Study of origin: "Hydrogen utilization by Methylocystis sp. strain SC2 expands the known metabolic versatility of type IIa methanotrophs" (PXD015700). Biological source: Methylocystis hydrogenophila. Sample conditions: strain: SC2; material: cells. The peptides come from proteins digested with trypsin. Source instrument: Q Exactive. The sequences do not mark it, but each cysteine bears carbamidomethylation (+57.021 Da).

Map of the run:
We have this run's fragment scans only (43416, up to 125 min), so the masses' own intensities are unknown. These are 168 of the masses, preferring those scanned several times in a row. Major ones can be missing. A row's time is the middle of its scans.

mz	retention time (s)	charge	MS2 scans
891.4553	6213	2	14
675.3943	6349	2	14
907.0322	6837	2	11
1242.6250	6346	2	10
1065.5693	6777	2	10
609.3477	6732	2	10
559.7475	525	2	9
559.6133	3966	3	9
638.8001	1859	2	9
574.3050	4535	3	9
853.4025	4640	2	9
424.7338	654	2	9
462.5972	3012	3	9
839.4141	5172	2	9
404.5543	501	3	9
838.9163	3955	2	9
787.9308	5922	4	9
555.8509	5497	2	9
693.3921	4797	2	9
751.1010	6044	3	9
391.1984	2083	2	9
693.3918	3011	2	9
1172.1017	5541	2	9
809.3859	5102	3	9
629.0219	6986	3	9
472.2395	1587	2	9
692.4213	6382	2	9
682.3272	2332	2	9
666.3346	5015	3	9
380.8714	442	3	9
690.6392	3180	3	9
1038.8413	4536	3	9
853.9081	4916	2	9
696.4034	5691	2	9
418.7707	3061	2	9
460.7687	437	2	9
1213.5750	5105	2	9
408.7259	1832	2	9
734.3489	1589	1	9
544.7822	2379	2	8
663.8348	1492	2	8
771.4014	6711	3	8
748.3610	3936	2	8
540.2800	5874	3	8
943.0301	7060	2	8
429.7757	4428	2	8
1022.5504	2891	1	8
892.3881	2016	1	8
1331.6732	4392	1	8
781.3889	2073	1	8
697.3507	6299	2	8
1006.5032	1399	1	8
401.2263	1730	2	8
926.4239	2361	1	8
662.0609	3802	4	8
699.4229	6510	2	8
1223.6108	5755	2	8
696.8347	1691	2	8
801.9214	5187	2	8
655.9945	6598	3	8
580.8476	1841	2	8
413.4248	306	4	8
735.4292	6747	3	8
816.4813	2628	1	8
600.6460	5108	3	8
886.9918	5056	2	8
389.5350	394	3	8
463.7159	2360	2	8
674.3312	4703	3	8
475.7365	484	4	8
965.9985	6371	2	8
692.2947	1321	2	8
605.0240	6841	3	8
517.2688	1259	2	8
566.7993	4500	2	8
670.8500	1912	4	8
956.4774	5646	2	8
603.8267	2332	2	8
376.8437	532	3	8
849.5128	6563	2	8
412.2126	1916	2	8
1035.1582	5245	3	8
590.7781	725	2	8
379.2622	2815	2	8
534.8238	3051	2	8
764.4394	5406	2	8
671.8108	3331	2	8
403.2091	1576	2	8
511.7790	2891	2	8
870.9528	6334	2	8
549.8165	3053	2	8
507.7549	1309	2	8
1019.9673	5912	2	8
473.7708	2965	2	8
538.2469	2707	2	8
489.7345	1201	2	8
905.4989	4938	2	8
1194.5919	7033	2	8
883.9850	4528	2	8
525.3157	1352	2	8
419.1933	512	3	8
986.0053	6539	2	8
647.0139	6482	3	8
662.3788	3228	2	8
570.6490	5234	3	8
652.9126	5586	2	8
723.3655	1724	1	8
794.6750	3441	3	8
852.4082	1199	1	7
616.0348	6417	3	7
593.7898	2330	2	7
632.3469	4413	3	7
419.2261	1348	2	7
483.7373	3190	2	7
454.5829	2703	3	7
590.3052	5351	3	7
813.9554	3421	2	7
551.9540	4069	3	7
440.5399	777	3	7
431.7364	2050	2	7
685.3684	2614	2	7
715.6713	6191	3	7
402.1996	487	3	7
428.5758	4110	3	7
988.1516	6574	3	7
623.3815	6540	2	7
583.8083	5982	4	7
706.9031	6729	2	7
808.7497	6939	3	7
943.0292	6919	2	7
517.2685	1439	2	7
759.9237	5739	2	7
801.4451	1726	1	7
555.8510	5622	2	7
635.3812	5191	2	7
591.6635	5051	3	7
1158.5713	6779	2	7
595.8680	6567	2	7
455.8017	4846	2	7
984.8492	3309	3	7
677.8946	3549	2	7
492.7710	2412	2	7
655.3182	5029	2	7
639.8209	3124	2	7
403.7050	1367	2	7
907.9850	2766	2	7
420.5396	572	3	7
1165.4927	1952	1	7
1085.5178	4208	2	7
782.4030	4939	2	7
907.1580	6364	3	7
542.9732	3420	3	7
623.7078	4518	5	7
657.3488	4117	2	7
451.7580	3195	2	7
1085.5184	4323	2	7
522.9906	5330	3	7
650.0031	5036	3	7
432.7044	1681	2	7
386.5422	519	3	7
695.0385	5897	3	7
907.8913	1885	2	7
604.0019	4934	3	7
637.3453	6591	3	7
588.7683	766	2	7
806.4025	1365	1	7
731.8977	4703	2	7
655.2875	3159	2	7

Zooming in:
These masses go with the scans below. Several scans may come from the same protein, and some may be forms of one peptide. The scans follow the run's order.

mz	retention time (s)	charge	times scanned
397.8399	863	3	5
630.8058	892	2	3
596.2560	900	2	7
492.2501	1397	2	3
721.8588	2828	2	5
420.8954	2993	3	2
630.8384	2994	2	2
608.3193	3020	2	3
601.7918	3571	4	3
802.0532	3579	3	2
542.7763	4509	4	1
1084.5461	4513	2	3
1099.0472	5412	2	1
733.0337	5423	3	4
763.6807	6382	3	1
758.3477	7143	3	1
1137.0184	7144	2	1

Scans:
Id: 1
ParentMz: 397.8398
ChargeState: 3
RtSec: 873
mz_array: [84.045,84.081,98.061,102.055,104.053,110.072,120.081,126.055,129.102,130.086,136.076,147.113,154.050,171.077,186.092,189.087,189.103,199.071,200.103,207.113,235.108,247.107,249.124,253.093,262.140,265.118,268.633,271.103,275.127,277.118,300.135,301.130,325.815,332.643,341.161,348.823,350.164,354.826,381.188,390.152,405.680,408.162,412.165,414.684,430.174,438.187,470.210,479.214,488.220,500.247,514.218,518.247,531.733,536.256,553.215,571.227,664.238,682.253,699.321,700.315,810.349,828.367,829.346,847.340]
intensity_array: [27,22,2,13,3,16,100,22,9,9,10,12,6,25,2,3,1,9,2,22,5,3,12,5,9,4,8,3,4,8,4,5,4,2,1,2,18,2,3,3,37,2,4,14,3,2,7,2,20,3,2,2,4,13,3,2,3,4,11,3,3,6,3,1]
Possible peptides: {"ESFEYHHDK": 0.99}
Protein: Superoxide dismutase (EHO51_08555, A0A3G8M5B5, Methylocystis rosea)
Ion assignments: imm. E-H2O at 84.045, imm. K-NH3 at 84.081, a1 at 102.055, imm. H at 110.072, imm. F at 120.081, y1-H2O at 129.102, y1-NH3 at 130.086, imm. Y at 136.076, y1 at 147.113, a2 at 189.087, b2-H2O at 199.071, y3^2 at 200.103, internal-SF-CO at 207.113, internal-SF at 235.108, internal-FE-CO at 249.124, internal-HD at 253.093, y2 at 262.140, y4^2 at 268.633, internal-HH at 275.127, internal-FE at 277.118, internal-YH at 301.130, y7^3 at 325.815, y5-H2O^2 at 341.161, y5^2 at 350.164, y8^3 at 354.826, y3-H2O at 381.188, internal-HHD at 390.152, y6-H2O^2 at 405.680, internal-EYH-H2O at 412.165, y6^2 at 414.684, internal-EYH at 430.174, internal-YHH at 438.187, y7-H2O^2 at 479.214, y7^2 at 488.220, y4-H2O at 518.247, y8^2 at 531.733, y4 at 536.256, internal-YHHD at 553.215, y5 at 699.321, y6-H2O at 810.349, y6 at 828.367

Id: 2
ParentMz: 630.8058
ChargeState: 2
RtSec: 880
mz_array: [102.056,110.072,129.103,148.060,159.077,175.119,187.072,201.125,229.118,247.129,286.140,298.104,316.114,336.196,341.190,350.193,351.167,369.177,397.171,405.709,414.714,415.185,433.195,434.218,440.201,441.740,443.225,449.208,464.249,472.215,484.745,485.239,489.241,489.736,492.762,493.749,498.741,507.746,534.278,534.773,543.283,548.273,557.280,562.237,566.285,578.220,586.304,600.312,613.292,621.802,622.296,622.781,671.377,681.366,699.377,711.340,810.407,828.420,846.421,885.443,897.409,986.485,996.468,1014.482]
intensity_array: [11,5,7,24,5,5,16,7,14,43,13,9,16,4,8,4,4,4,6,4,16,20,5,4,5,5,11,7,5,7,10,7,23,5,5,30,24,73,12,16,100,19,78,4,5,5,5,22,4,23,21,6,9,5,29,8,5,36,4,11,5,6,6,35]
Possible peptides: {"REEGKVEGEVE": 0.99}
Protein: Small ribosomal subunit protein bS6 (rpsF, A0A3G8M8W6, Methylocystis rosea)
Ion assignments: imm. E at 102.056, y1 at 148.060, internal-EG-CO at 159.077, internal-EG at 187.072, y2-H2O at 229.118, y2 at 247.129, internal-VEG at 286.140, internal-EEG-H2O at 298.104, internal-EEG at 316.114, b6-H2O^2 at 341.190, b6^2 at 350.193, b7-H2O^2 at 405.709, b7^2 at 414.714, y4-H2O at 415.185, y4 at 433.195, b8-H2O^2 at 434.218, b8^2 at 443.225, b4 at 472.215, b9-H2O^2 at 498.741, b9^2 at 507.746, b10-H2O^2 at 548.273, b10^2 at 557.280, y5 at 562.237, b5 at 600.312, p-H2O^2 at 621.802, p-NH3^2 at 622.296, b6-H2O at 681.366, b6 at 699.377, b7-H2O at 810.407, b7 at 828.420, y8 at 846.421, b8 at 885.443, a9 at 986.485, b9-H2O at 996.468, b9 at 1014.482

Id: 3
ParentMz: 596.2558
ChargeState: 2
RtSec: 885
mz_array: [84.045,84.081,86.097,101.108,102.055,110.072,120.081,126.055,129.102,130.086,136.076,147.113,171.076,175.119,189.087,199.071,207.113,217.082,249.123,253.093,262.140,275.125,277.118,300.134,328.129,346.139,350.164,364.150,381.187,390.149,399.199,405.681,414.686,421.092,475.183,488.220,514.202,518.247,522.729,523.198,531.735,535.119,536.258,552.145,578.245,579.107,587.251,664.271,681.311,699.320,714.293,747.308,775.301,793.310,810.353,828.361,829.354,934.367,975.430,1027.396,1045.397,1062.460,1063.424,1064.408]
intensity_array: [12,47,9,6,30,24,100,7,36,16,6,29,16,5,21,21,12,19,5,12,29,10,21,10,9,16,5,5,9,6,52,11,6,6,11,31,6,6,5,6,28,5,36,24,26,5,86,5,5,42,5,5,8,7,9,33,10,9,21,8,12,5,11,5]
Same neutral mass as scan 1, in a different charge state and at about the same time. Recurring here: that scan's y2, y4, y5, y5^2, y6, y6^2, y7^2 and y8^2.
Possible peptides: {"ESFEYHHDK": 0.99}
Protein: Superoxide dismutase (EHO51_08555, A0A3G8M5B5, Methylocystis rosea)
Ion assignments: imm. E-H2O at 84.045, imm. K-NH3 at 84.081, imm. K at 101.108, a1 at 102.055, imm. H at 110.072, imm. F at 120.081, y1-H2O at 129.102, y1-NH3 at 130.086, imm. Y at 136.076, y1 at 147.113, a2 at 189.087, b2-H2O at 199.071, b2 at 217.082, internal-FE-CO at 249.123, internal-HD at 253.093, y2 at 262.140, internal-HH at 275.125, internal-FE at 277.118, b3-H2O at 346.139, y5^2 at 350.164, b3 at 364.150, y3-H2O at 381.187, internal-HHD at 390.149, y3 at 399.199, y6-H2O^2 at 405.681, y6^2 at 414.686, b4-H2O at 475.183, y7^2 at 488.220, b8-H2O^2 at 514.202, y4-H2O at 518.247, y8-H2O^2 at 522.729, b8^2 at 523.198, y8^2 at 531.735, y4 at 536.258, p-H2O^2 at 587.251, y5-H2O at 681.311, y5 at 699.320, b6-H2O at 775.301, b6 at 793.310, y6-H2O at 810.353, y6 at 828.361, y7 at 975.430, b8-H2O at 1027.396, b8 at 1045.397, y8 at 1062.460

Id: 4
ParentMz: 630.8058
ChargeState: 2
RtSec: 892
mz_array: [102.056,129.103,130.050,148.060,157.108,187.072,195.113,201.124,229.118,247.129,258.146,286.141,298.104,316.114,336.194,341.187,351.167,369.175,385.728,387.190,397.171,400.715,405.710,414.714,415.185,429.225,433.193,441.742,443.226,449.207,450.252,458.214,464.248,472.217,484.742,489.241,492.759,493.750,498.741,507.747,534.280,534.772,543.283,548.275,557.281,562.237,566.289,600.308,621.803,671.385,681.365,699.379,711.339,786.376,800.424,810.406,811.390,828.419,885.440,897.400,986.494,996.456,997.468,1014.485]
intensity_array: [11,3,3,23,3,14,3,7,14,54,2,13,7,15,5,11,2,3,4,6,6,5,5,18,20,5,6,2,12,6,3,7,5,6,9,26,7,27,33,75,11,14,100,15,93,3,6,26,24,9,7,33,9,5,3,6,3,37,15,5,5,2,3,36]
Same precursor as scan 2 and at about the same time. The peaks in common include that scan's b8^2, b9, b9^2, b10^2, y1, y2, y4 and y5.
Possible peptides: {"REEGKVEGEVE": 0.99}
Protein: Small ribosomal subunit protein bS6 (rpsF, A0A3G8M8W6, Methylocystis rosea)
Ion assignments: imm. E at 102.056, y1-H2O at 130.050, y1 at 148.060, internal-EG at 187.072, y2-H2O at 229.118, y2 at 247.129, internal-VEG at 286.141, internal-EEG-H2O at 298.104, internal-EEG at 316.114, b6-H2O^2 at 341.187, b7-H2O^2 at 405.710, b7^2 at 414.714, y4-H2O at 415.185, y4 at 433.193, b8^2 at 443.226, b4 at 472.217, b9-H2O^2 at 498.741, b9^2 at 507.747, b10-H2O^2 at 548.275, b10^2 at 557.281, y5 at 562.237, b5 at 600.308, p-H2O^2 at 621.803, a6 at 671.385, b6-H2O at 681.365, b6 at 699.379, a7 at 800.424, b7-H2O at 810.406, b7-NH3 at 811.390, b7 at 828.419, b8 at 885.440, a9 at 986.494, b9 at 1014.485

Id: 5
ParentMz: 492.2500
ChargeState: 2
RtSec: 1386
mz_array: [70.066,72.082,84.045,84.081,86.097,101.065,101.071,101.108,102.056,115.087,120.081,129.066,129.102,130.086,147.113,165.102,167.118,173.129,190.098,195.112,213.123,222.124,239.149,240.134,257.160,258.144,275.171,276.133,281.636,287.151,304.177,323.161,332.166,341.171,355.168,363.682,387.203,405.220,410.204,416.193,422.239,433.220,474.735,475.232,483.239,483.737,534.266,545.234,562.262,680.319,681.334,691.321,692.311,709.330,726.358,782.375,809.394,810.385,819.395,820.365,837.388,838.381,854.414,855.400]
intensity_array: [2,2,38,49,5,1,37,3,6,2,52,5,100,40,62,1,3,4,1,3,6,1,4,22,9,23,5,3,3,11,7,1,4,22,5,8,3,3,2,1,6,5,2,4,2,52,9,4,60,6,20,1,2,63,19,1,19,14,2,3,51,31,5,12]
Possible peptides: {"FREEFQK": 0.99}
Protein: Superoxide dismutase (EHO51_08555, A0A3G8M5B5, Methylocystis rosea)
Ion assignments: imm. E-H2O at 84.045, imm. K-NH3 at 84.081, imm. Q at 101.071, imm. K at 101.108, imm. E at 102.056, imm. F at 120.081, y1-H2O at 129.102, y1-NH3 at 130.086, y1 at 147.113, y2-H2O at 257.160, y2-NH3 at 258.144, y2 at 275.171, internal-FQ at 276.133, b4^2 at 281.636, b2-NH3 at 287.151, b2 at 304.177, b5^2 at 355.168, a3 at 405.220, y6-NH3^2 at 410.204, b3-NH3 at 416.193, y3 at 422.239, b3 at 433.220, p-NH3^2 at 483.737, a4 at 534.266, b4-NH3 at 545.234, b4 at 562.262, y5 at 680.319, a5 at 681.334, b5-H2O at 691.321, b5 at 709.330, a6 at 809.394, y6-NH3 at 819.395, b6-NH3 at 820.365, b6 at 837.388

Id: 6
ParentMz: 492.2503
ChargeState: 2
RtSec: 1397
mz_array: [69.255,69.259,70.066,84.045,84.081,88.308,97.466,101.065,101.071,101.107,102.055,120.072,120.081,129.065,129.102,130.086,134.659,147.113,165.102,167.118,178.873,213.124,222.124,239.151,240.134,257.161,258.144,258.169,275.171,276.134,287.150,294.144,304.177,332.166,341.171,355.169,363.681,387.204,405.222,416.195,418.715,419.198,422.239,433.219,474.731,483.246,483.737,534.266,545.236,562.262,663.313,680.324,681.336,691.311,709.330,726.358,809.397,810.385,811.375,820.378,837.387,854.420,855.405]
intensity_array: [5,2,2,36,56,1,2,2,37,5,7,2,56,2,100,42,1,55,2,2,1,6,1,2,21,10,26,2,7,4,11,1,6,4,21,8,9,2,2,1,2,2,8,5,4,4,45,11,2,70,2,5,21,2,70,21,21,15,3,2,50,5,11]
Same precursor as scan 5 and at about the same time. The peaks in common include scan 5's b4, b5, b5^2, b6, y1, y2, y3 and y5.
Possible peptides: {"FREEFQK": 0.99}
Protein: Superoxide dismutase (EHO51_08555, A0A3G8M5B5, Methylocystis rosea)
Ion assignments: imm. E-H2O at 84.045, imm. K-NH3 at 84.081, imm. Q at 101.071, imm. K at 101.107, imm. E at 102.055, imm. F at 120.081, y1-H2O at 129.102, y1-NH3 at 130.086, y1 at 147.113, y2-H2O at 257.161, y2-NH3 at 258.144, y2 at 275.171, internal-FQ at 276.134, b2-NH3 at 287.150, b2 at 304.177, b5^2 at 355.169, a3 at 405.222, b3-NH3 at 416.195, y6^2 at 418.715, b6^2 at 419.198, y3 at 422.239, b3 at 433.219, p-H2O^2 at 483.246, p-NH3^2 at 483.737, a4 at 534.266, b4-NH3 at 545.236, b4 at 562.262, y5 at 680.324, a5 at 681.336, b5 at 709.330, a6 at 809.397, b6 at 837.387

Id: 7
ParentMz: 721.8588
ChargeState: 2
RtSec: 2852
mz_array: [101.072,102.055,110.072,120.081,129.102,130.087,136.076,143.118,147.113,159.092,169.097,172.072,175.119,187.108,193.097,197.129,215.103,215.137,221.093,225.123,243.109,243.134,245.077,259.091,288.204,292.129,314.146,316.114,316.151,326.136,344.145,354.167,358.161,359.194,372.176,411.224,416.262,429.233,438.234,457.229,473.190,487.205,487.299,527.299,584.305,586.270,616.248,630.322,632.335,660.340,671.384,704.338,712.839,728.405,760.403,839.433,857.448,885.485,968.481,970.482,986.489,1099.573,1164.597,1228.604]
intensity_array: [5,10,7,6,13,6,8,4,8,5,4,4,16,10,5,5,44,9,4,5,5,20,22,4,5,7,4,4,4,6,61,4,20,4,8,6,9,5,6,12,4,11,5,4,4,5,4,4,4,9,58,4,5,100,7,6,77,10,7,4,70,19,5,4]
Possible peptides: {"VDELEEGPSAQLR": 0.99}
Protein: Small ribosomal subunit protein bS6 (rpsF, A0A3G8M8W6, Methylocystis rosea)
Ion assignments: imm. Q at 101.072, imm. E at 102.055, y1 at 175.119, a2 at 187.108, b2 at 215.103, internal-EL-H2O at 225.123, internal-EL at 243.134, internal-DE at 245.077, internal-EE at 259.091, y2 at 288.204, internal-EEG at 316.114, a3 at 316.151, b3-H2O at 326.136, b3 at 344.145, internal-ELE-H2O at 354.167, internal-DEL at 358.161, internal-ELE at 372.176, y3 at 416.262, a4 at 429.233, b4 at 457.229, internal-DELE at 487.205, y4 at 487.299, b5 at 586.270, y6 at 671.384, y7 at 728.405, y8-H2O at 839.433, y8 at 857.448, y9-H2O at 968.481, y9 at 986.489, y10 at 1099.573

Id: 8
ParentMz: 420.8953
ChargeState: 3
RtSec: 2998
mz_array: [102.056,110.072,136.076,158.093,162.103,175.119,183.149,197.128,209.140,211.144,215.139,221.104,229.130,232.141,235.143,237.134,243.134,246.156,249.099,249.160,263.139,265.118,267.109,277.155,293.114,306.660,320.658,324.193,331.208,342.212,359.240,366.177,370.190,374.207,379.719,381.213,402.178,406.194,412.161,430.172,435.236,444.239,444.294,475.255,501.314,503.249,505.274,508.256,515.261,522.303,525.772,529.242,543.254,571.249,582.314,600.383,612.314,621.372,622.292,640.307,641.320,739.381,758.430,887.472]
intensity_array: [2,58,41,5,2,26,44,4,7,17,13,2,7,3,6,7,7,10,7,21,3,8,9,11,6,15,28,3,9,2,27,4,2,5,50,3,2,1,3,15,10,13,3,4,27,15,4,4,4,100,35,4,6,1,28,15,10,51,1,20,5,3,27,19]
Possible peptides: {"PLYEHVYLAR": 0.99}
Protein: Small ribosomal subunit protein bS6 (rpsF, A0A3G8M8W6, Methylocystis rosea)
Ion assignments: imm. E at 102.056, imm. H at 110.072, imm. Y at 136.076, y1-NH3 at 158.093, y1 at 175.119, a2 at 183.149, internal-HV-CO at 209.140, b2 at 211.144, y2-NH3 at 229.130, internal-VY-CO at 235.143, internal-HV at 237.134, y2 at 246.156, internal-EH-H2O at 249.099, internal-LY-CO at 249.160, internal-VY at 263.139, internal-YE-CO at 265.118, internal-EH at 267.109, internal-LY at 277.155, internal-YE at 293.114, b5^2 at 320.658, y3-NH3 at 342.212, y3 at 359.240, internal-EHV at 366.177, b6^2 at 370.190, b3 at 374.207, y6^2 at 379.719, internal-LYE at 406.194, internal-YEH-H2O at 412.161, internal-YEH at 430.172, y7-H2O^2 at 435.236, y7^2 at 444.239, a4 at 475.255, b4 at 503.249, y4-NH3 at 505.274, y4 at 522.303, y8^2 at 525.772, internal-YEHV at 529.242, internal-LYEH at 543.254, y9^2 at 582.314, a5 at 612.314, y5 at 621.372, b5-H2O at 622.292, b5 at 640.307, b6 at 739.381, y6 at 758.430, y7 at 887.472

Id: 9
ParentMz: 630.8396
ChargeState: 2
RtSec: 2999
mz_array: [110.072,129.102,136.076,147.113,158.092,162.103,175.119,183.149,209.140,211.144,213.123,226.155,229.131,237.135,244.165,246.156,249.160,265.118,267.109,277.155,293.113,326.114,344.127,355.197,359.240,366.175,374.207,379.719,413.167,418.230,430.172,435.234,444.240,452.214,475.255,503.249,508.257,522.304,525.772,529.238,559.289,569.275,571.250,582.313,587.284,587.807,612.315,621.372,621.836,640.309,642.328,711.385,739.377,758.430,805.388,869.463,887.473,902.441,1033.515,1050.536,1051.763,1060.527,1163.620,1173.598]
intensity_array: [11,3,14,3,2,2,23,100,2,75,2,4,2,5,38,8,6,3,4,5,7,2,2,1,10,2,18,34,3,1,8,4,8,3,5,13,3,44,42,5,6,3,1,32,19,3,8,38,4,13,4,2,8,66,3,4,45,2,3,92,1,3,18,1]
Same neutral mass as scan 8, in a different charge state and at about the same time. Recurring here: that scan's y4, y5, y6, y6^2, y7, y7^2, y8^2 and y9^2.
Possible peptides: {"PLYEHVYLAR": 0.99}
Protein: Small ribosomal subunit protein bS6 (rpsF, A0A3G8M8W6, Methylocystis rosea)
Ion assignments: imm. H at 110.072, imm. Y at 136.076, y1-NH3 at 158.092, y1 at 175.119, a2 at 183.149, internal-HV-CO at 209.140, b2 at 211.144, y2-NH3 at 229.131, internal-HV at 237.135, y2 at 246.156, internal-LY-CO at 249.160, internal-YE-CO at 265.118, internal-EH at 267.109, internal-LY at 277.155, internal-YE at 293.113, y3 at 359.240, internal-EHV at 366.175, b3 at 374.207, y6^2 at 379.719, internal-YEH at 430.172, y7-H2O^2 at 435.234, y7^2 at 444.240, a4 at 475.255, b4 at 503.249, y4 at 522.304, y8^2 at 525.772, internal-YEHV at 529.238, y9^2 at 582.313, a5 at 612.315, y5 at 621.372, p-H2O^2 at 621.836, b5 at 640.309, a6 at 711.385, b6 at 739.377, y6 at 758.430, y7-H2O at 869.463, y7 at 887.473, b7 at 902.441, y8-NH3 at 1033.515, y8 at 1050.536, y9 at 1163.620

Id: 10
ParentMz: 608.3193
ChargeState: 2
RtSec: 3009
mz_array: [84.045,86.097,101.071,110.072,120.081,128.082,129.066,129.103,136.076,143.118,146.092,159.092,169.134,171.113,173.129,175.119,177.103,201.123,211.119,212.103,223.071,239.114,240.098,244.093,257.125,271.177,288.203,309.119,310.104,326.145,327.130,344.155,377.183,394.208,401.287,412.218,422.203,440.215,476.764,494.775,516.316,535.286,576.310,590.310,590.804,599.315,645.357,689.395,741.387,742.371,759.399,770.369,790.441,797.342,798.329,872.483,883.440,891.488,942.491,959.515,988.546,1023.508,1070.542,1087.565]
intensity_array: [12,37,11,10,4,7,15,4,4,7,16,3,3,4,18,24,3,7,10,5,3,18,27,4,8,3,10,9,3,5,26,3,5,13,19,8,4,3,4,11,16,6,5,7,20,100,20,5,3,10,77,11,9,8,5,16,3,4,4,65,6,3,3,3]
Possible peptides: {"QQSINEDILR": 0.99}
Protein: Small ribosomal subunit protein bS6 (rpsF, A0A3G8M8W6, Methylocystis rosea)
Ion assignments: imm. E-H2O at 84.045, imm. L/I at 86.097, a1 at 101.071, internal-SI-CO at 173.129, y1 at 175.119, internal-SI at 201.123, b2-H2O at 239.114, b2-NH3 at 240.098, internal-NE at 244.093, b2 at 257.125, y2-NH3 at 271.177, y2 at 288.203, b3-H2O at 326.145, b3-NH3 at 327.130, b3 at 344.155, y3 at 401.287, b4-NH3 at 440.215, y4 at 516.316, y9-H2O^2 at 535.286, p-H2O^2 at 599.315, y5 at 645.357, y6-H2O at 741.387, y6-NH3 at 742.371, y6 at 759.399, b7-H2O at 797.342, b7-NH3 at 798.329, y7 at 872.483, y8-NH3 at 942.491, y8 at 959.515, b9-H2O at 1023.508, y9-NH3 at 1070.542, y9 at 1087.565
Apparently also in the isolation window: IDPTTLSGSVAR [z=2] - y6 at 576.310, y7 at 689.395, y8 at 790.441, y9 at 891.488, y10 at 988.546

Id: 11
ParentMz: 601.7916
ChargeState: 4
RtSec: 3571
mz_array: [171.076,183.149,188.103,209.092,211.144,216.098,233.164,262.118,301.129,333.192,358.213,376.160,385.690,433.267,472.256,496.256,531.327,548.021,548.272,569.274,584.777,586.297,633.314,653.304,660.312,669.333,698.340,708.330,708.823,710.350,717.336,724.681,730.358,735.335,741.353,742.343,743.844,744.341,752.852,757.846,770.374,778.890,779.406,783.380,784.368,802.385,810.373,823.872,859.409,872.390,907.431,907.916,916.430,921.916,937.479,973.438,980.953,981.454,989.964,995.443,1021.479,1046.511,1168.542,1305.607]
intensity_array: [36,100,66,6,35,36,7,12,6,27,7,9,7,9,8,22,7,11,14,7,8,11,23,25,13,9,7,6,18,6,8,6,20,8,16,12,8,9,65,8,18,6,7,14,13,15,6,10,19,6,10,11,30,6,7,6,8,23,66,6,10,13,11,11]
Possible peptides: {"NTPIFNNVAQHFNHHHYWK": 0.99}
Protein: Superoxide dismutase (EHO51_08555, A0A3G8M5B5, Methylocystis rosea)
Ion assignments: internal-PI-CO at 183.149, a2 at 188.103, internal-PI at 211.144, b2 at 216.098, internal-FN at 262.118, internal-HY at 301.129, y2 at 333.192, internal-PIF at 358.213, internal-FNN at 376.160, y5^2 at 385.690, internal-PIFN at 472.256, y3 at 496.256, y17^4 at 548.021, y17^4 isotope at 548.272, y8^2 at 584.777, internal-PIFNN at 586.297, y4 at 633.314, y9^2 at 653.304, y15^3 at 660.312, b6-H2O at 669.333, y10-NH3^2 at 708.823, y10^2 at 717.336, y17^3 at 730.358, y11-NH3^2 at 744.341, y11^2 at 752.852, y5 at 770.374, b7-H2O at 783.380, b7-NH3 at 784.368, y12^2 at 802.385, y13^2 at 859.409, y6 at 907.431, y14-NH3^2 at 907.916, y14^2 at 916.430, y15-NH3^2 at 981.454, y15^2 at 989.964, y7 at 1021.479, y16^2 at 1046.511, y8 at 1168.542, y9 at 1305.607

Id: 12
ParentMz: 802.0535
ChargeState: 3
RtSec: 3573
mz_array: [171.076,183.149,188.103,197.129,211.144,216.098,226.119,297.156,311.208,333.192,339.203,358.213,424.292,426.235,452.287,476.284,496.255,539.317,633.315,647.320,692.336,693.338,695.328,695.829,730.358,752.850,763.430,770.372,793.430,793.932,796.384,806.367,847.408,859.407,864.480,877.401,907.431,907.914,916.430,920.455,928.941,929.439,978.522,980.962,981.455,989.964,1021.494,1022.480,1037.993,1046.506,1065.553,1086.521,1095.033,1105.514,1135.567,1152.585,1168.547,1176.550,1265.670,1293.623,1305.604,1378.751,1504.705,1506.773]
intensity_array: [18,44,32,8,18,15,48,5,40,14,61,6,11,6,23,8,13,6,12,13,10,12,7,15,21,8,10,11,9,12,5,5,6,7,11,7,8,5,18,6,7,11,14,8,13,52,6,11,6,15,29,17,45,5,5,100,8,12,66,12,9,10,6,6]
The same neutral mass as scan 11, at another charge and at about the same time. Shared peaks include that scan's y8, y9, y11^2, y13^2, y14^2, y15^2, y16^2 and y17^3.
Possible peptides: {"NTPIFNNVAQHFNHHHYWK": 0.99}
Protein: Superoxide dismutase (EHO51_08555, A0A3G8M5B5, Methylocystis rosea)
Ion assignments: a2 at 188.103, b2 at 216.098, y2 at 333.192, internal-PIF at 358.213, b4 at 426.235, y3 at 496.255, y4 at 633.315, y17^3 at 730.358, y11^2 at 752.850, y5 at 770.372, p-NH3^3 at 796.384, y13^2 at 859.407, y6 at 907.431, y14-NH3^2 at 907.914, y14^2 at 916.430, y15-NH3^2 at 981.455, y15^2 at 989.964, y16-NH3^2 at 1037.993, y16^2 at 1046.506, y17-NH3^2 at 1086.521, y17^2 at 1095.033, y8 at 1168.547, y9 at 1305.604, y11 at 1504.705

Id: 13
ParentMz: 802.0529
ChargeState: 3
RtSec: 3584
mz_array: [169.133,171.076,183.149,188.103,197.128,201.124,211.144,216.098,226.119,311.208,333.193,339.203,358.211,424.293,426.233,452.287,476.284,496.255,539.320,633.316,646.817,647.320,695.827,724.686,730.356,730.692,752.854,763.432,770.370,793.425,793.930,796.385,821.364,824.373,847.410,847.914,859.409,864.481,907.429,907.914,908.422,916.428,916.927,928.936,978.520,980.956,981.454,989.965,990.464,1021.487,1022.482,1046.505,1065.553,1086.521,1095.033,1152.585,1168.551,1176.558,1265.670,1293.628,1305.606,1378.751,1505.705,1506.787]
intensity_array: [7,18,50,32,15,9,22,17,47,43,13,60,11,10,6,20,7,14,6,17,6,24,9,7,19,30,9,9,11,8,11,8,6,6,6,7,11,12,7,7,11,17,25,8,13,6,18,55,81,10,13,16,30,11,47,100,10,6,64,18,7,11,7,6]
Same neutral mass as scan 11, in a different charge state and at about the same time. The peaks in common include that scan's y8, y9, y11^2, y13^2, y14^2, y15^2, y16^2 and y17^3.
Possible peptides: {"NTPIFNNVAQHFNHHHYWK": 0.99}
Protein: Superoxide dismutase (EHO51_08555, A0A3G8M5B5, Methylocystis rosea)
Ion assignments: a2 at 188.103, b2 at 216.098, y2 at 333.193, internal-PIF at 358.211, b4 at 426.233, y3 at 496.255, y4 at 633.316, y17^3 at 730.356, y17^3 isotope at 730.692, y11^2 at 752.854, y5 at 770.370, p-NH3^3 at 796.385, y13^2 at 859.409, y6 at 907.429, y14-NH3^2 at 907.914, y14-NH3^2 isotope at 908.422, y14^2 at 916.428, y14^2 isotope at 916.927, y15-NH3^2 at 981.454, y15^2 at 989.965, y15^2 isotope at 990.464, y7 at 1021.487, y16^2 at 1046.505, y17-NH3^2 at 1086.521, y17^2 at 1095.033, y8 at 1168.551, y9 at 1305.606

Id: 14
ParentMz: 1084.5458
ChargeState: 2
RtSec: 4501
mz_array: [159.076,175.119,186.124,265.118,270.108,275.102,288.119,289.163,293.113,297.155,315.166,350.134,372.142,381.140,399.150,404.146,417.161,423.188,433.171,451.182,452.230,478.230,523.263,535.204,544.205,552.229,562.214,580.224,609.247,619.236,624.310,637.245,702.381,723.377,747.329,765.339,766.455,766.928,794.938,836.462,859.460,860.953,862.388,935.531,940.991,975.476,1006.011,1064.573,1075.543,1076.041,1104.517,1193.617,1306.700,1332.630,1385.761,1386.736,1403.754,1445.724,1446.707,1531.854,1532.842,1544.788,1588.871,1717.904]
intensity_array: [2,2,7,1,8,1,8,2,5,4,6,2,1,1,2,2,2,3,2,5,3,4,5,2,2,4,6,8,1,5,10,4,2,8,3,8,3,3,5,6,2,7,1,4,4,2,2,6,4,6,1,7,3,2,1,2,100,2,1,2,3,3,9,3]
Possible peptides: {"GTEYEGKPIEEVIVTAYNR": 0.99}
Protein: Superoxide dismutase (EHO51_08555, A0A3G8M5B5, Methylocystis rosea)
Ion assignments: b2 at 159.076, y1 at 175.119, internal-GK at 186.124, internal-EY-CO at 265.118, b3-H2O at 270.108, internal-EY-H2O at 275.102, b3 at 288.119, y2 at 289.163, internal-EY at 293.113, internal-EGK-H2O at 297.155, internal-EGK at 315.166, internal-YEG at 350.134, a4 at 423.188, b4-H2O at 433.171, b4 at 451.182, y3 at 452.230, internal-YEGK at 478.230, y4 at 523.263, a5 at 552.229, b5-H2O at 562.214, b5 at 580.224, a6 at 609.247, b6-H2O at 619.236, y5 at 624.310, b6 at 637.245, y12^2 at 702.381, y6 at 723.377, b7-H2O at 747.329, b7 at 765.339, y14^2 at 794.938, y7 at 836.462, y15^2 at 859.460, b8 at 862.388, y8 at 935.531, y16^2 at 940.991, b9 at 975.476, y9 at 1064.573, p-H2O^2 at 1075.543, p-NH3^2 at 1076.041, b10 at 1104.517, y10 at 1193.617, y11 at 1306.700, b12 at 1332.630, y12-NH3 at 1386.736, y12 at 1403.754, b13 at 1445.724, y13 at 1531.854, b14 at 1544.788, y14 at 1588.871, y15 at 1717.904

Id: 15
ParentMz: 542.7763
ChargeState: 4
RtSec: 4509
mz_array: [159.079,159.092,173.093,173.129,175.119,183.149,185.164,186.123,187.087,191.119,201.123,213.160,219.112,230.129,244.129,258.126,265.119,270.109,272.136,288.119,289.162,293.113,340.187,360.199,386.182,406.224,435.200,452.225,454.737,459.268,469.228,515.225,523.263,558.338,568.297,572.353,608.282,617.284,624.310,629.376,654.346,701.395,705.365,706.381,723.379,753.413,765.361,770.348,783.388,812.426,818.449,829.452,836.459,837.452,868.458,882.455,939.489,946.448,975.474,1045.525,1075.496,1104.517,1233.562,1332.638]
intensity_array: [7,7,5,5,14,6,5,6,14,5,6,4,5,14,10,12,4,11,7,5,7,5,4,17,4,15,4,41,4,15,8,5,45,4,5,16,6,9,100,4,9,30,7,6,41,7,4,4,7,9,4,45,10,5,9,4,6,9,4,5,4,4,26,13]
The same neutral mass as scan 14, in a different charge state and at about the same time. Shared peaks include scan 14's b12, y1, y2, y3, y4, y5, y6 and y7.
Possible peptides: {"GTEYEGKPIEEVIVTAYNR": 0.99}
Protein: Superoxide dismutase (EHO51_08555, A0A3G8M5B5, Methylocystis rosea)
Ion assignments: b2 at 159.079, internal-TA at 173.093, internal-VT-CO at 173.129, y1 at 175.119, internal-VI-CO at 185.164, internal-GK at 186.123, internal-VT at 201.123, internal-VI at 213.160, internal-EY-CO at 265.119, b3-H2O at 270.109, y2-NH3 at 272.136, b3 at 288.119, y2 at 289.162, internal-EY at 293.113, internal-PIE at 340.187, y3-NH3 at 435.200, y3 at 452.225, y8-H2O^2 at 459.268, internal-PIEE at 469.228, y4 at 523.263, internal-PIEEV at 568.297, b11-H2O^2 at 608.282, b11^2 at 617.284, y5 at 624.310, y6-H2O at 705.365, y6 at 723.379, y7-H2O at 818.449, y7 at 836.459, b9 at 975.474, b10 at 1104.517, b11 at 1233.562, b12 at 1332.638

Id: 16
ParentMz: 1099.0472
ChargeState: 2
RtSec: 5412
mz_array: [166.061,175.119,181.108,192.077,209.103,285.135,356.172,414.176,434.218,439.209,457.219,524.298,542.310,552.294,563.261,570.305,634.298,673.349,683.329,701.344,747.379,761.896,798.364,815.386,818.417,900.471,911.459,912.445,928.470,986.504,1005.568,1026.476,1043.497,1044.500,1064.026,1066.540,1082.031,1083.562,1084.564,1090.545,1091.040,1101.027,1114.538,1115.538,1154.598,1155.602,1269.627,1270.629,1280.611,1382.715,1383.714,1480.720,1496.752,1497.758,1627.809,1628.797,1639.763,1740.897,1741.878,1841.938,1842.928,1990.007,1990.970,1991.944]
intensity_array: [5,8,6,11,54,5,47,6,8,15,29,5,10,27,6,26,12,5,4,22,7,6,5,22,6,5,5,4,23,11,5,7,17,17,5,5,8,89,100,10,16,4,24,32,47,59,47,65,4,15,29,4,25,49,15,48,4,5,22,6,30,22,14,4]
Possible peptides: {"AHFTLMNIDAPPAALAEMQR": 0.99}
Protein: Small ribosomal subunit protein bS6 (rpsF, A0A3G8M8W6, Methylocystis rosea)
Ion assignments: y1 at 175.119, a2 at 181.108, b2 at 209.103, internal-HF at 285.135, b3 at 356.172, y3 at 434.218, b4-H2O at 439.209, b4 at 457.219, a5 at 542.310, b5-H2O at 552.294, y4 at 563.261, b5 at 570.305, y5 at 634.298, a6 at 673.349, b6-H2O at 683.329, b6 at 701.344, y6 at 747.379, b7-NH3 at 798.364, b7 at 815.386, y7 at 818.417, a8 at 900.471, b8 at 928.470, y9 at 986.504, b9-NH3 at 1026.476, b9 at 1043.497, b9 isotope at 1044.500, y10-NH3 at 1066.540, y10 at 1083.562, y10 isotope at 1084.564, p-NH3^2 at 1090.545, p-NH3^2 isotope at 1091.040, b10 at 1114.538, b10 isotope at 1115.538, y11 at 1154.598, y11 isotope at 1155.602, y12 at 1269.627, y12 isotope at 1270.629, y13 at 1382.715, y14 at 1496.752, y17 at 1841.938

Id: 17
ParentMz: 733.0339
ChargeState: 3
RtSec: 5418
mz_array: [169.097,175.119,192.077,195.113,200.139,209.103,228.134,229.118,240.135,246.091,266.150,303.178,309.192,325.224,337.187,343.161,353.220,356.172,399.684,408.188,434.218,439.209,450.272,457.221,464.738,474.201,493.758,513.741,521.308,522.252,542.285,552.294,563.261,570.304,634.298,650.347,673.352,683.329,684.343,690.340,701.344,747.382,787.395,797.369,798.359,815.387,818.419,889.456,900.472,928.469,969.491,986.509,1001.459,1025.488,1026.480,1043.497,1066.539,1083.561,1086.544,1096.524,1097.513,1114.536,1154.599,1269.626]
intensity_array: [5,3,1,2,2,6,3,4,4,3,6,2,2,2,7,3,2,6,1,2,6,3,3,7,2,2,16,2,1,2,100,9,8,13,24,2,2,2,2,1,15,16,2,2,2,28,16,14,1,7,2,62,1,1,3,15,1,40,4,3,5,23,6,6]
The same neutral mass as scan 16, in a different charge state and at about the same time. Recurring here: that scan's y4, y5, y6, y7, y9, y10, y11 and y12.
Possible peptides: {"AHFTLMNIDAPPAALAEMQR": 0.99}
Protein: Small ribosomal subunit protein bS6 (rpsF, A0A3G8M8W6, Methylocystis rosea)
Ion assignments: internal-AP at 169.097, y1 at 175.119, internal-PP at 195.113, internal-NI-CO at 200.139, b2 at 209.103, internal-NI at 228.134, internal-ID at 229.118, internal-PAA at 240.135, internal-MN at 246.091, internal-APP at 266.150, y2 at 303.178, internal-APPA at 337.187, internal-NID at 343.161, internal-PAAL at 353.220, b3 at 356.172, b7-NH3^2 at 399.684, y3 at 434.218, b4-H2O at 439.209, internal-PPAAL at 450.272, b4 at 457.221, b8^2 at 464.738, internal-MNID at 474.201, y9^2 at 493.758, b9-NH3^2 at 513.741, internal-PPAALA at 521.308, b9^2 at 522.252, y10^2 at 542.285, b5-H2O at 552.294, y4 at 563.261, b5 at 570.304, y5 at 634.298, a6 at 673.352, b6-H2O at 683.329, b13^2 at 690.340, b6 at 701.344, y6 at 747.382, a7 at 787.395, b7-NH3 at 798.359, b7 at 815.387, y7 at 818.419, y8 at 889.456, a8 at 900.472, b8 at 928.469, y9-NH3 at 969.491, y9 at 986.509, b9-H2O at 1025.488, b9-NH3 at 1026.480, b9 at 1043.497, y10-NH3 at 1066.539, y10 at 1083.561, a10 at 1086.544, b10-H2O at 1096.524, b10-NH3 at 1097.513, b10 at 1114.536, y11 at 1154.599, y12 at 1269.626

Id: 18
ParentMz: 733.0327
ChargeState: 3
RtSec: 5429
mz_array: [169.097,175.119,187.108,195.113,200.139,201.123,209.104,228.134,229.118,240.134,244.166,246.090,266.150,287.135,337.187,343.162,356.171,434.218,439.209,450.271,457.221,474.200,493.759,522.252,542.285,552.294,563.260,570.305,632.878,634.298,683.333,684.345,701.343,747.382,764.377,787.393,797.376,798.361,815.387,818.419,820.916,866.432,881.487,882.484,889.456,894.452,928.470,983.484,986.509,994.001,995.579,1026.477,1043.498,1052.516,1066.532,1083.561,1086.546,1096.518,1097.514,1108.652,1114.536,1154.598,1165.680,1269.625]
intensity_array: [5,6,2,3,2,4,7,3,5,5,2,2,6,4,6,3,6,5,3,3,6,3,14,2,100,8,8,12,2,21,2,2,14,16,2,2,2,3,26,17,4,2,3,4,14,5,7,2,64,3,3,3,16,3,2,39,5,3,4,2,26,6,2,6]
The same neutral mass as scan 16, at another charge and at about the same time. Shared peaks include that scan's y4, y5, y6, y7, y9, y10, y11 and y12.
Possible peptides: {"AHFTLMNIDAPPAALAEMQR": 0.99}
Protein: Small ribosomal subunit protein bS6 (rpsF, A0A3G8M8W6, Methylocystis rosea)
Ion assignments: internal-AP at 169.097, y1 at 175.119, internal-PP at 195.113, internal-NI-CO at 200.139, internal-ID-CO at 201.123, b2 at 209.104, internal-NI at 228.134, internal-ID at 229.118, internal-PAA at 240.134, internal-MN at 246.090, internal-APP at 266.150, internal-APPA at 337.187, internal-NID at 343.162, b3 at 356.171, y3 at 434.218, b4-H2O at 439.209, internal-PPAAL at 450.271, b4 at 457.221, internal-MNID at 474.200, y9^2 at 493.759, b9^2 at 522.252, y10^2 at 542.285, b5-H2O at 552.294, y4 at 563.260, b5 at 570.305, y5 at 634.298, b6-H2O at 683.333, b6 at 701.343, y6 at 747.382, a7 at 787.393, b7-H2O at 797.376, b7-NH3 at 798.361, b7 at 815.387, y7 at 818.419, y8 at 889.456, b8 at 928.470, y9 at 986.509, b9-NH3 at 1026.477, b9 at 1043.498, y10-NH3 at 1066.532, y10 at 1083.561, a10 at 1086.546, b10-H2O at 1096.518, b10-NH3 at 1097.514, b10 at 1114.536, y11 at 1154.598, y12 at 1269.625

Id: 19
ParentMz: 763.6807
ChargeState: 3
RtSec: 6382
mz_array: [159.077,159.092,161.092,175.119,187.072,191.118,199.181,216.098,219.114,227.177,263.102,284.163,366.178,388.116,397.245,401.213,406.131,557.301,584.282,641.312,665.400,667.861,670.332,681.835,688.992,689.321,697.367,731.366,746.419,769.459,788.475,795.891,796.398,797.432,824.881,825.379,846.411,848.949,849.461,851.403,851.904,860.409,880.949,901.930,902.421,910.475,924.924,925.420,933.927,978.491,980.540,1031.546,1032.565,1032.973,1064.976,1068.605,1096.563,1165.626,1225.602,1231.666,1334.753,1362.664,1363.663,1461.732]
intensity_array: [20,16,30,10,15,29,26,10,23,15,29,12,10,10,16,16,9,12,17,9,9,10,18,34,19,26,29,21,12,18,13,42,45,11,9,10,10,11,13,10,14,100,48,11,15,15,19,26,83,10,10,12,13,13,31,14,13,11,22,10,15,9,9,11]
Possible peptides: {"AFLDHLVNWEHVEEM(ox)FDAA": 0.99}
Protein: Superoxide dismutase (EHO51_08555, A0A3G8M5B5, Methylocystis rosea)
Ion assignments: internal-DA-CO at 159.077, imm. W at 159.092, y2 at 161.092, internal-DA at 187.072, a2 at 191.118, b2 at 219.114, internal-FD at 263.102, internal-LDH at 366.178, internal-EEM(ox)-H2O at 388.116, internal-EEM(ox) at 406.131, b5 at 584.282, b11^2 at 681.835, b6 at 697.367, b12^2 at 731.366, b13^2 at 795.891, b13^2 isotope at 796.398, b14-H2O^2 at 851.403, b14-NH3^2 at 851.904, b14^2 at 860.409, b8 at 910.475, b15-H2O^2 at 924.924, b15-NH3^2 at 925.420, b15^2 at 933.927, b17^2 at 1064.976, b9 at 1096.563, b10 at 1225.602, b11 at 1362.664, b11 isotope at 1363.663, b12 at 1461.732

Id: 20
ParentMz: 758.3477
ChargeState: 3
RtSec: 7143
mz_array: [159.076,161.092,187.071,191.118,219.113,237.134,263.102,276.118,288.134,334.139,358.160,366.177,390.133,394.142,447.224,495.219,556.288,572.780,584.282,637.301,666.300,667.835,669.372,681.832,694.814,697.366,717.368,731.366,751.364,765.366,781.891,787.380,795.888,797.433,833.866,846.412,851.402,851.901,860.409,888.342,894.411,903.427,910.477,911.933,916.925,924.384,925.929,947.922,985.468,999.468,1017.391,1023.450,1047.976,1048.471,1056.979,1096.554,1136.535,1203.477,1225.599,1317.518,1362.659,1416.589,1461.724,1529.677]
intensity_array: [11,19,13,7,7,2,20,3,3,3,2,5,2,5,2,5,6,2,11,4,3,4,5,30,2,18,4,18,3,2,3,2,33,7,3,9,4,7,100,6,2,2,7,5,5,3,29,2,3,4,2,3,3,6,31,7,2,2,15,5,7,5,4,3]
Compared with scan 19, this peptide measures about 16.00 Da lighter. Recurring here: scan 19's b10, b11, b11^2, b12, b12^2, b13^2, b14^2 and y2. Moved by the same mass, divided by the ion's charge: scan 19's b15^2 to 925.929, b17^2 to 1056.979.
Possible peptides: {"AFLDHLVNWEHVEEMFDAA": 0.99}
Protein: Superoxide dismutase (EHO51_08555, A0A3G8M5B5, Methylocystis rosea)
Ion assignments: internal-DA-CO at 159.076, y2 at 161.092, internal-DA at 187.071, a2 at 191.118, b2 at 219.113, internal-HV at 237.134, internal-FD at 263.102, y3 at 276.118, internal-FDA at 334.139, internal-VEE at 358.160, internal-LDH at 366.177, internal-EEM at 390.133, internal-MFD at 394.142, b4 at 447.224, internal-EHVE at 495.219, a5 at 556.288, b5 at 584.282, a6 at 669.372, b11^2 at 681.832, b6 at 697.366, b12^2 at 731.366, b13-NH3^2 at 787.380, b13^2 at 795.888, b14-H2O^2 at 851.402, b14-NH3^2 at 851.901, b14^2 at 860.409, b8 at 910.477, b15-H2O^2 at 916.925, b15^2 at 925.929, b16^2 at 999.468, b17-H2O^2 at 1047.976, b17-NH3^2 at 1048.471, b17^2 at 1056.979, b9 at 1096.554, b10 at 1225.599, b11 at 1362.659, b12 at 1461.724

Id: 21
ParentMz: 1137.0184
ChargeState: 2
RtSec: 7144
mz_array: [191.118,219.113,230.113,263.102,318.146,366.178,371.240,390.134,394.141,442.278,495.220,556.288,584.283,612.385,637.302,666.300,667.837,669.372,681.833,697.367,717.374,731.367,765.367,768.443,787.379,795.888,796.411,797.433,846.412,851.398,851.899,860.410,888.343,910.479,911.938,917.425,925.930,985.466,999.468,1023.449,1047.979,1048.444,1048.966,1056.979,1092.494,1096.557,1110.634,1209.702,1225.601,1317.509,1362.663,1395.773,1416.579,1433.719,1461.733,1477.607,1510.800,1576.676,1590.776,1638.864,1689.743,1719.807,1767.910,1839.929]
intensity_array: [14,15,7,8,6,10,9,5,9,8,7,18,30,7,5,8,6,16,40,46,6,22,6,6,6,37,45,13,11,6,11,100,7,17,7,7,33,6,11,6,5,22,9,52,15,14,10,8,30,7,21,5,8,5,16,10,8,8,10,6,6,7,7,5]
The same neutral mass as scan 20, at another charge and at about the same time. Shared peaks include that scan's b11^2, b12, b12^2, b13^2, b14^2, b15^2, b16^2 and b17^2.
Possible peptides: {"AFLDHLVNWEHVEEMFDAA": 0.99}
Protein: Superoxide dismutase (EHO51_08555, A0A3G8M5B5, Methylocystis rosea)
Ion assignments: a2 at 191.118, b2 at 219.113, internal-FD at 263.102, internal-LDH at 366.178, internal-EEM at 390.134, internal-MFD at 394.141, internal-EHVE at 495.220, a5 at 556.288, b5 at 584.283, a6 at 669.372, b11^2 at 681.833, b6 at 697.367, b12^2 at 731.367, b13-NH3^2 at 787.379, b13^2 at 795.888, b14-H2O^2 at 851.398, b14-NH3^2 at 851.899, b14^2 at 860.410, b8 at 910.479, b15-NH3^2 at 917.425, b15^2 at 925.930, b16^2 at 999.468, b17-H2O^2 at 1047.979, y9 at 1048.444, b17^2 at 1056.979, b18^2 at 1092.494, b9 at 1096.557, b10 at 1225.601, b11 at 1362.663, b12 at 1461.733, y12 at 1477.607, y13 at 1576.676, b13 at 1590.776, b14 at 1719.807

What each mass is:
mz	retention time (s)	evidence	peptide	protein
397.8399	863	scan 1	ESFEYHHDK	Superoxide dismutase (A0A3G8M5B5)
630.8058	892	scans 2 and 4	REEGKVEGEVE	rpsF
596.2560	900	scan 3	ESFEYHHDK	Superoxide dismutase (A0A3G8M5B5)
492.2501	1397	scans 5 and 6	FREEFQK	Superoxide dismutase (A0A3G8M5B5)
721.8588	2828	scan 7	VDELEEGPSAQLR	rpsF
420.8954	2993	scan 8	PLYEHVYLAR	rpsF
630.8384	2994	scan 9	PLYEHVYLAR	rpsF
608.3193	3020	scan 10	QQSINEDILR	rpsF
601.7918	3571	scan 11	NTPIFNNVAQHFNHHHYWK	Superoxide dismutase (A0A3G8M5B5)
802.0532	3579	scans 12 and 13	NTPIFNNVAQHFNHHHYWK	Superoxide dismutase (A0A3G8M5B5)
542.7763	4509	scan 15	GTEYEGKPIEEVIVTAYNR	Superoxide dismutase (A0A3G8M5B5)
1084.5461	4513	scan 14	GTEYEGKPIEEVIVTAYNR	Superoxide dismutase (A0A3G8M5B5)
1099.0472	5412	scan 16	AHFTLMNIDAPPAALAEMQR	rpsF
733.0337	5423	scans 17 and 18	AHFTLMNIDAPPAALAEMQR	rpsF
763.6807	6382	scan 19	AFLDHLVNWEHVEEM(ox)FDAA	Superoxide dismutase (A0A3G8M5B5)
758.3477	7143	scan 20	AFLDHLVNWEHVEEMFDAA	Superoxide dismutase (A0A3G8M5B5)
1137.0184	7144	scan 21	AFLDHLVNWEHVEEMFDAA	Superoxide dismutase (A0A3G8M5B5)

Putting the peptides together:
- Scans 1, 3, 5, 6, 11, 12, 13, 14, 15, 19, 20 and 21: 5 peptides of Superoxide dismutase (EHO51_08555, A0A3G8M5B5, Methylocystis rosea). These scans cover residues 22-30, 45-82, 110-116 and 179-197 of its 197 residues.
- Scans 2, 4, 7, 8, 9, 10, 16, 17 and 18: 5 peptides of Small ribosomal subunit protein bS6 (rpsF, A0A3G8M8W6, Methylocystis rosea). These scans cover residues 2-11, 58-87, 93-105 and 141-151 of its 151 residues.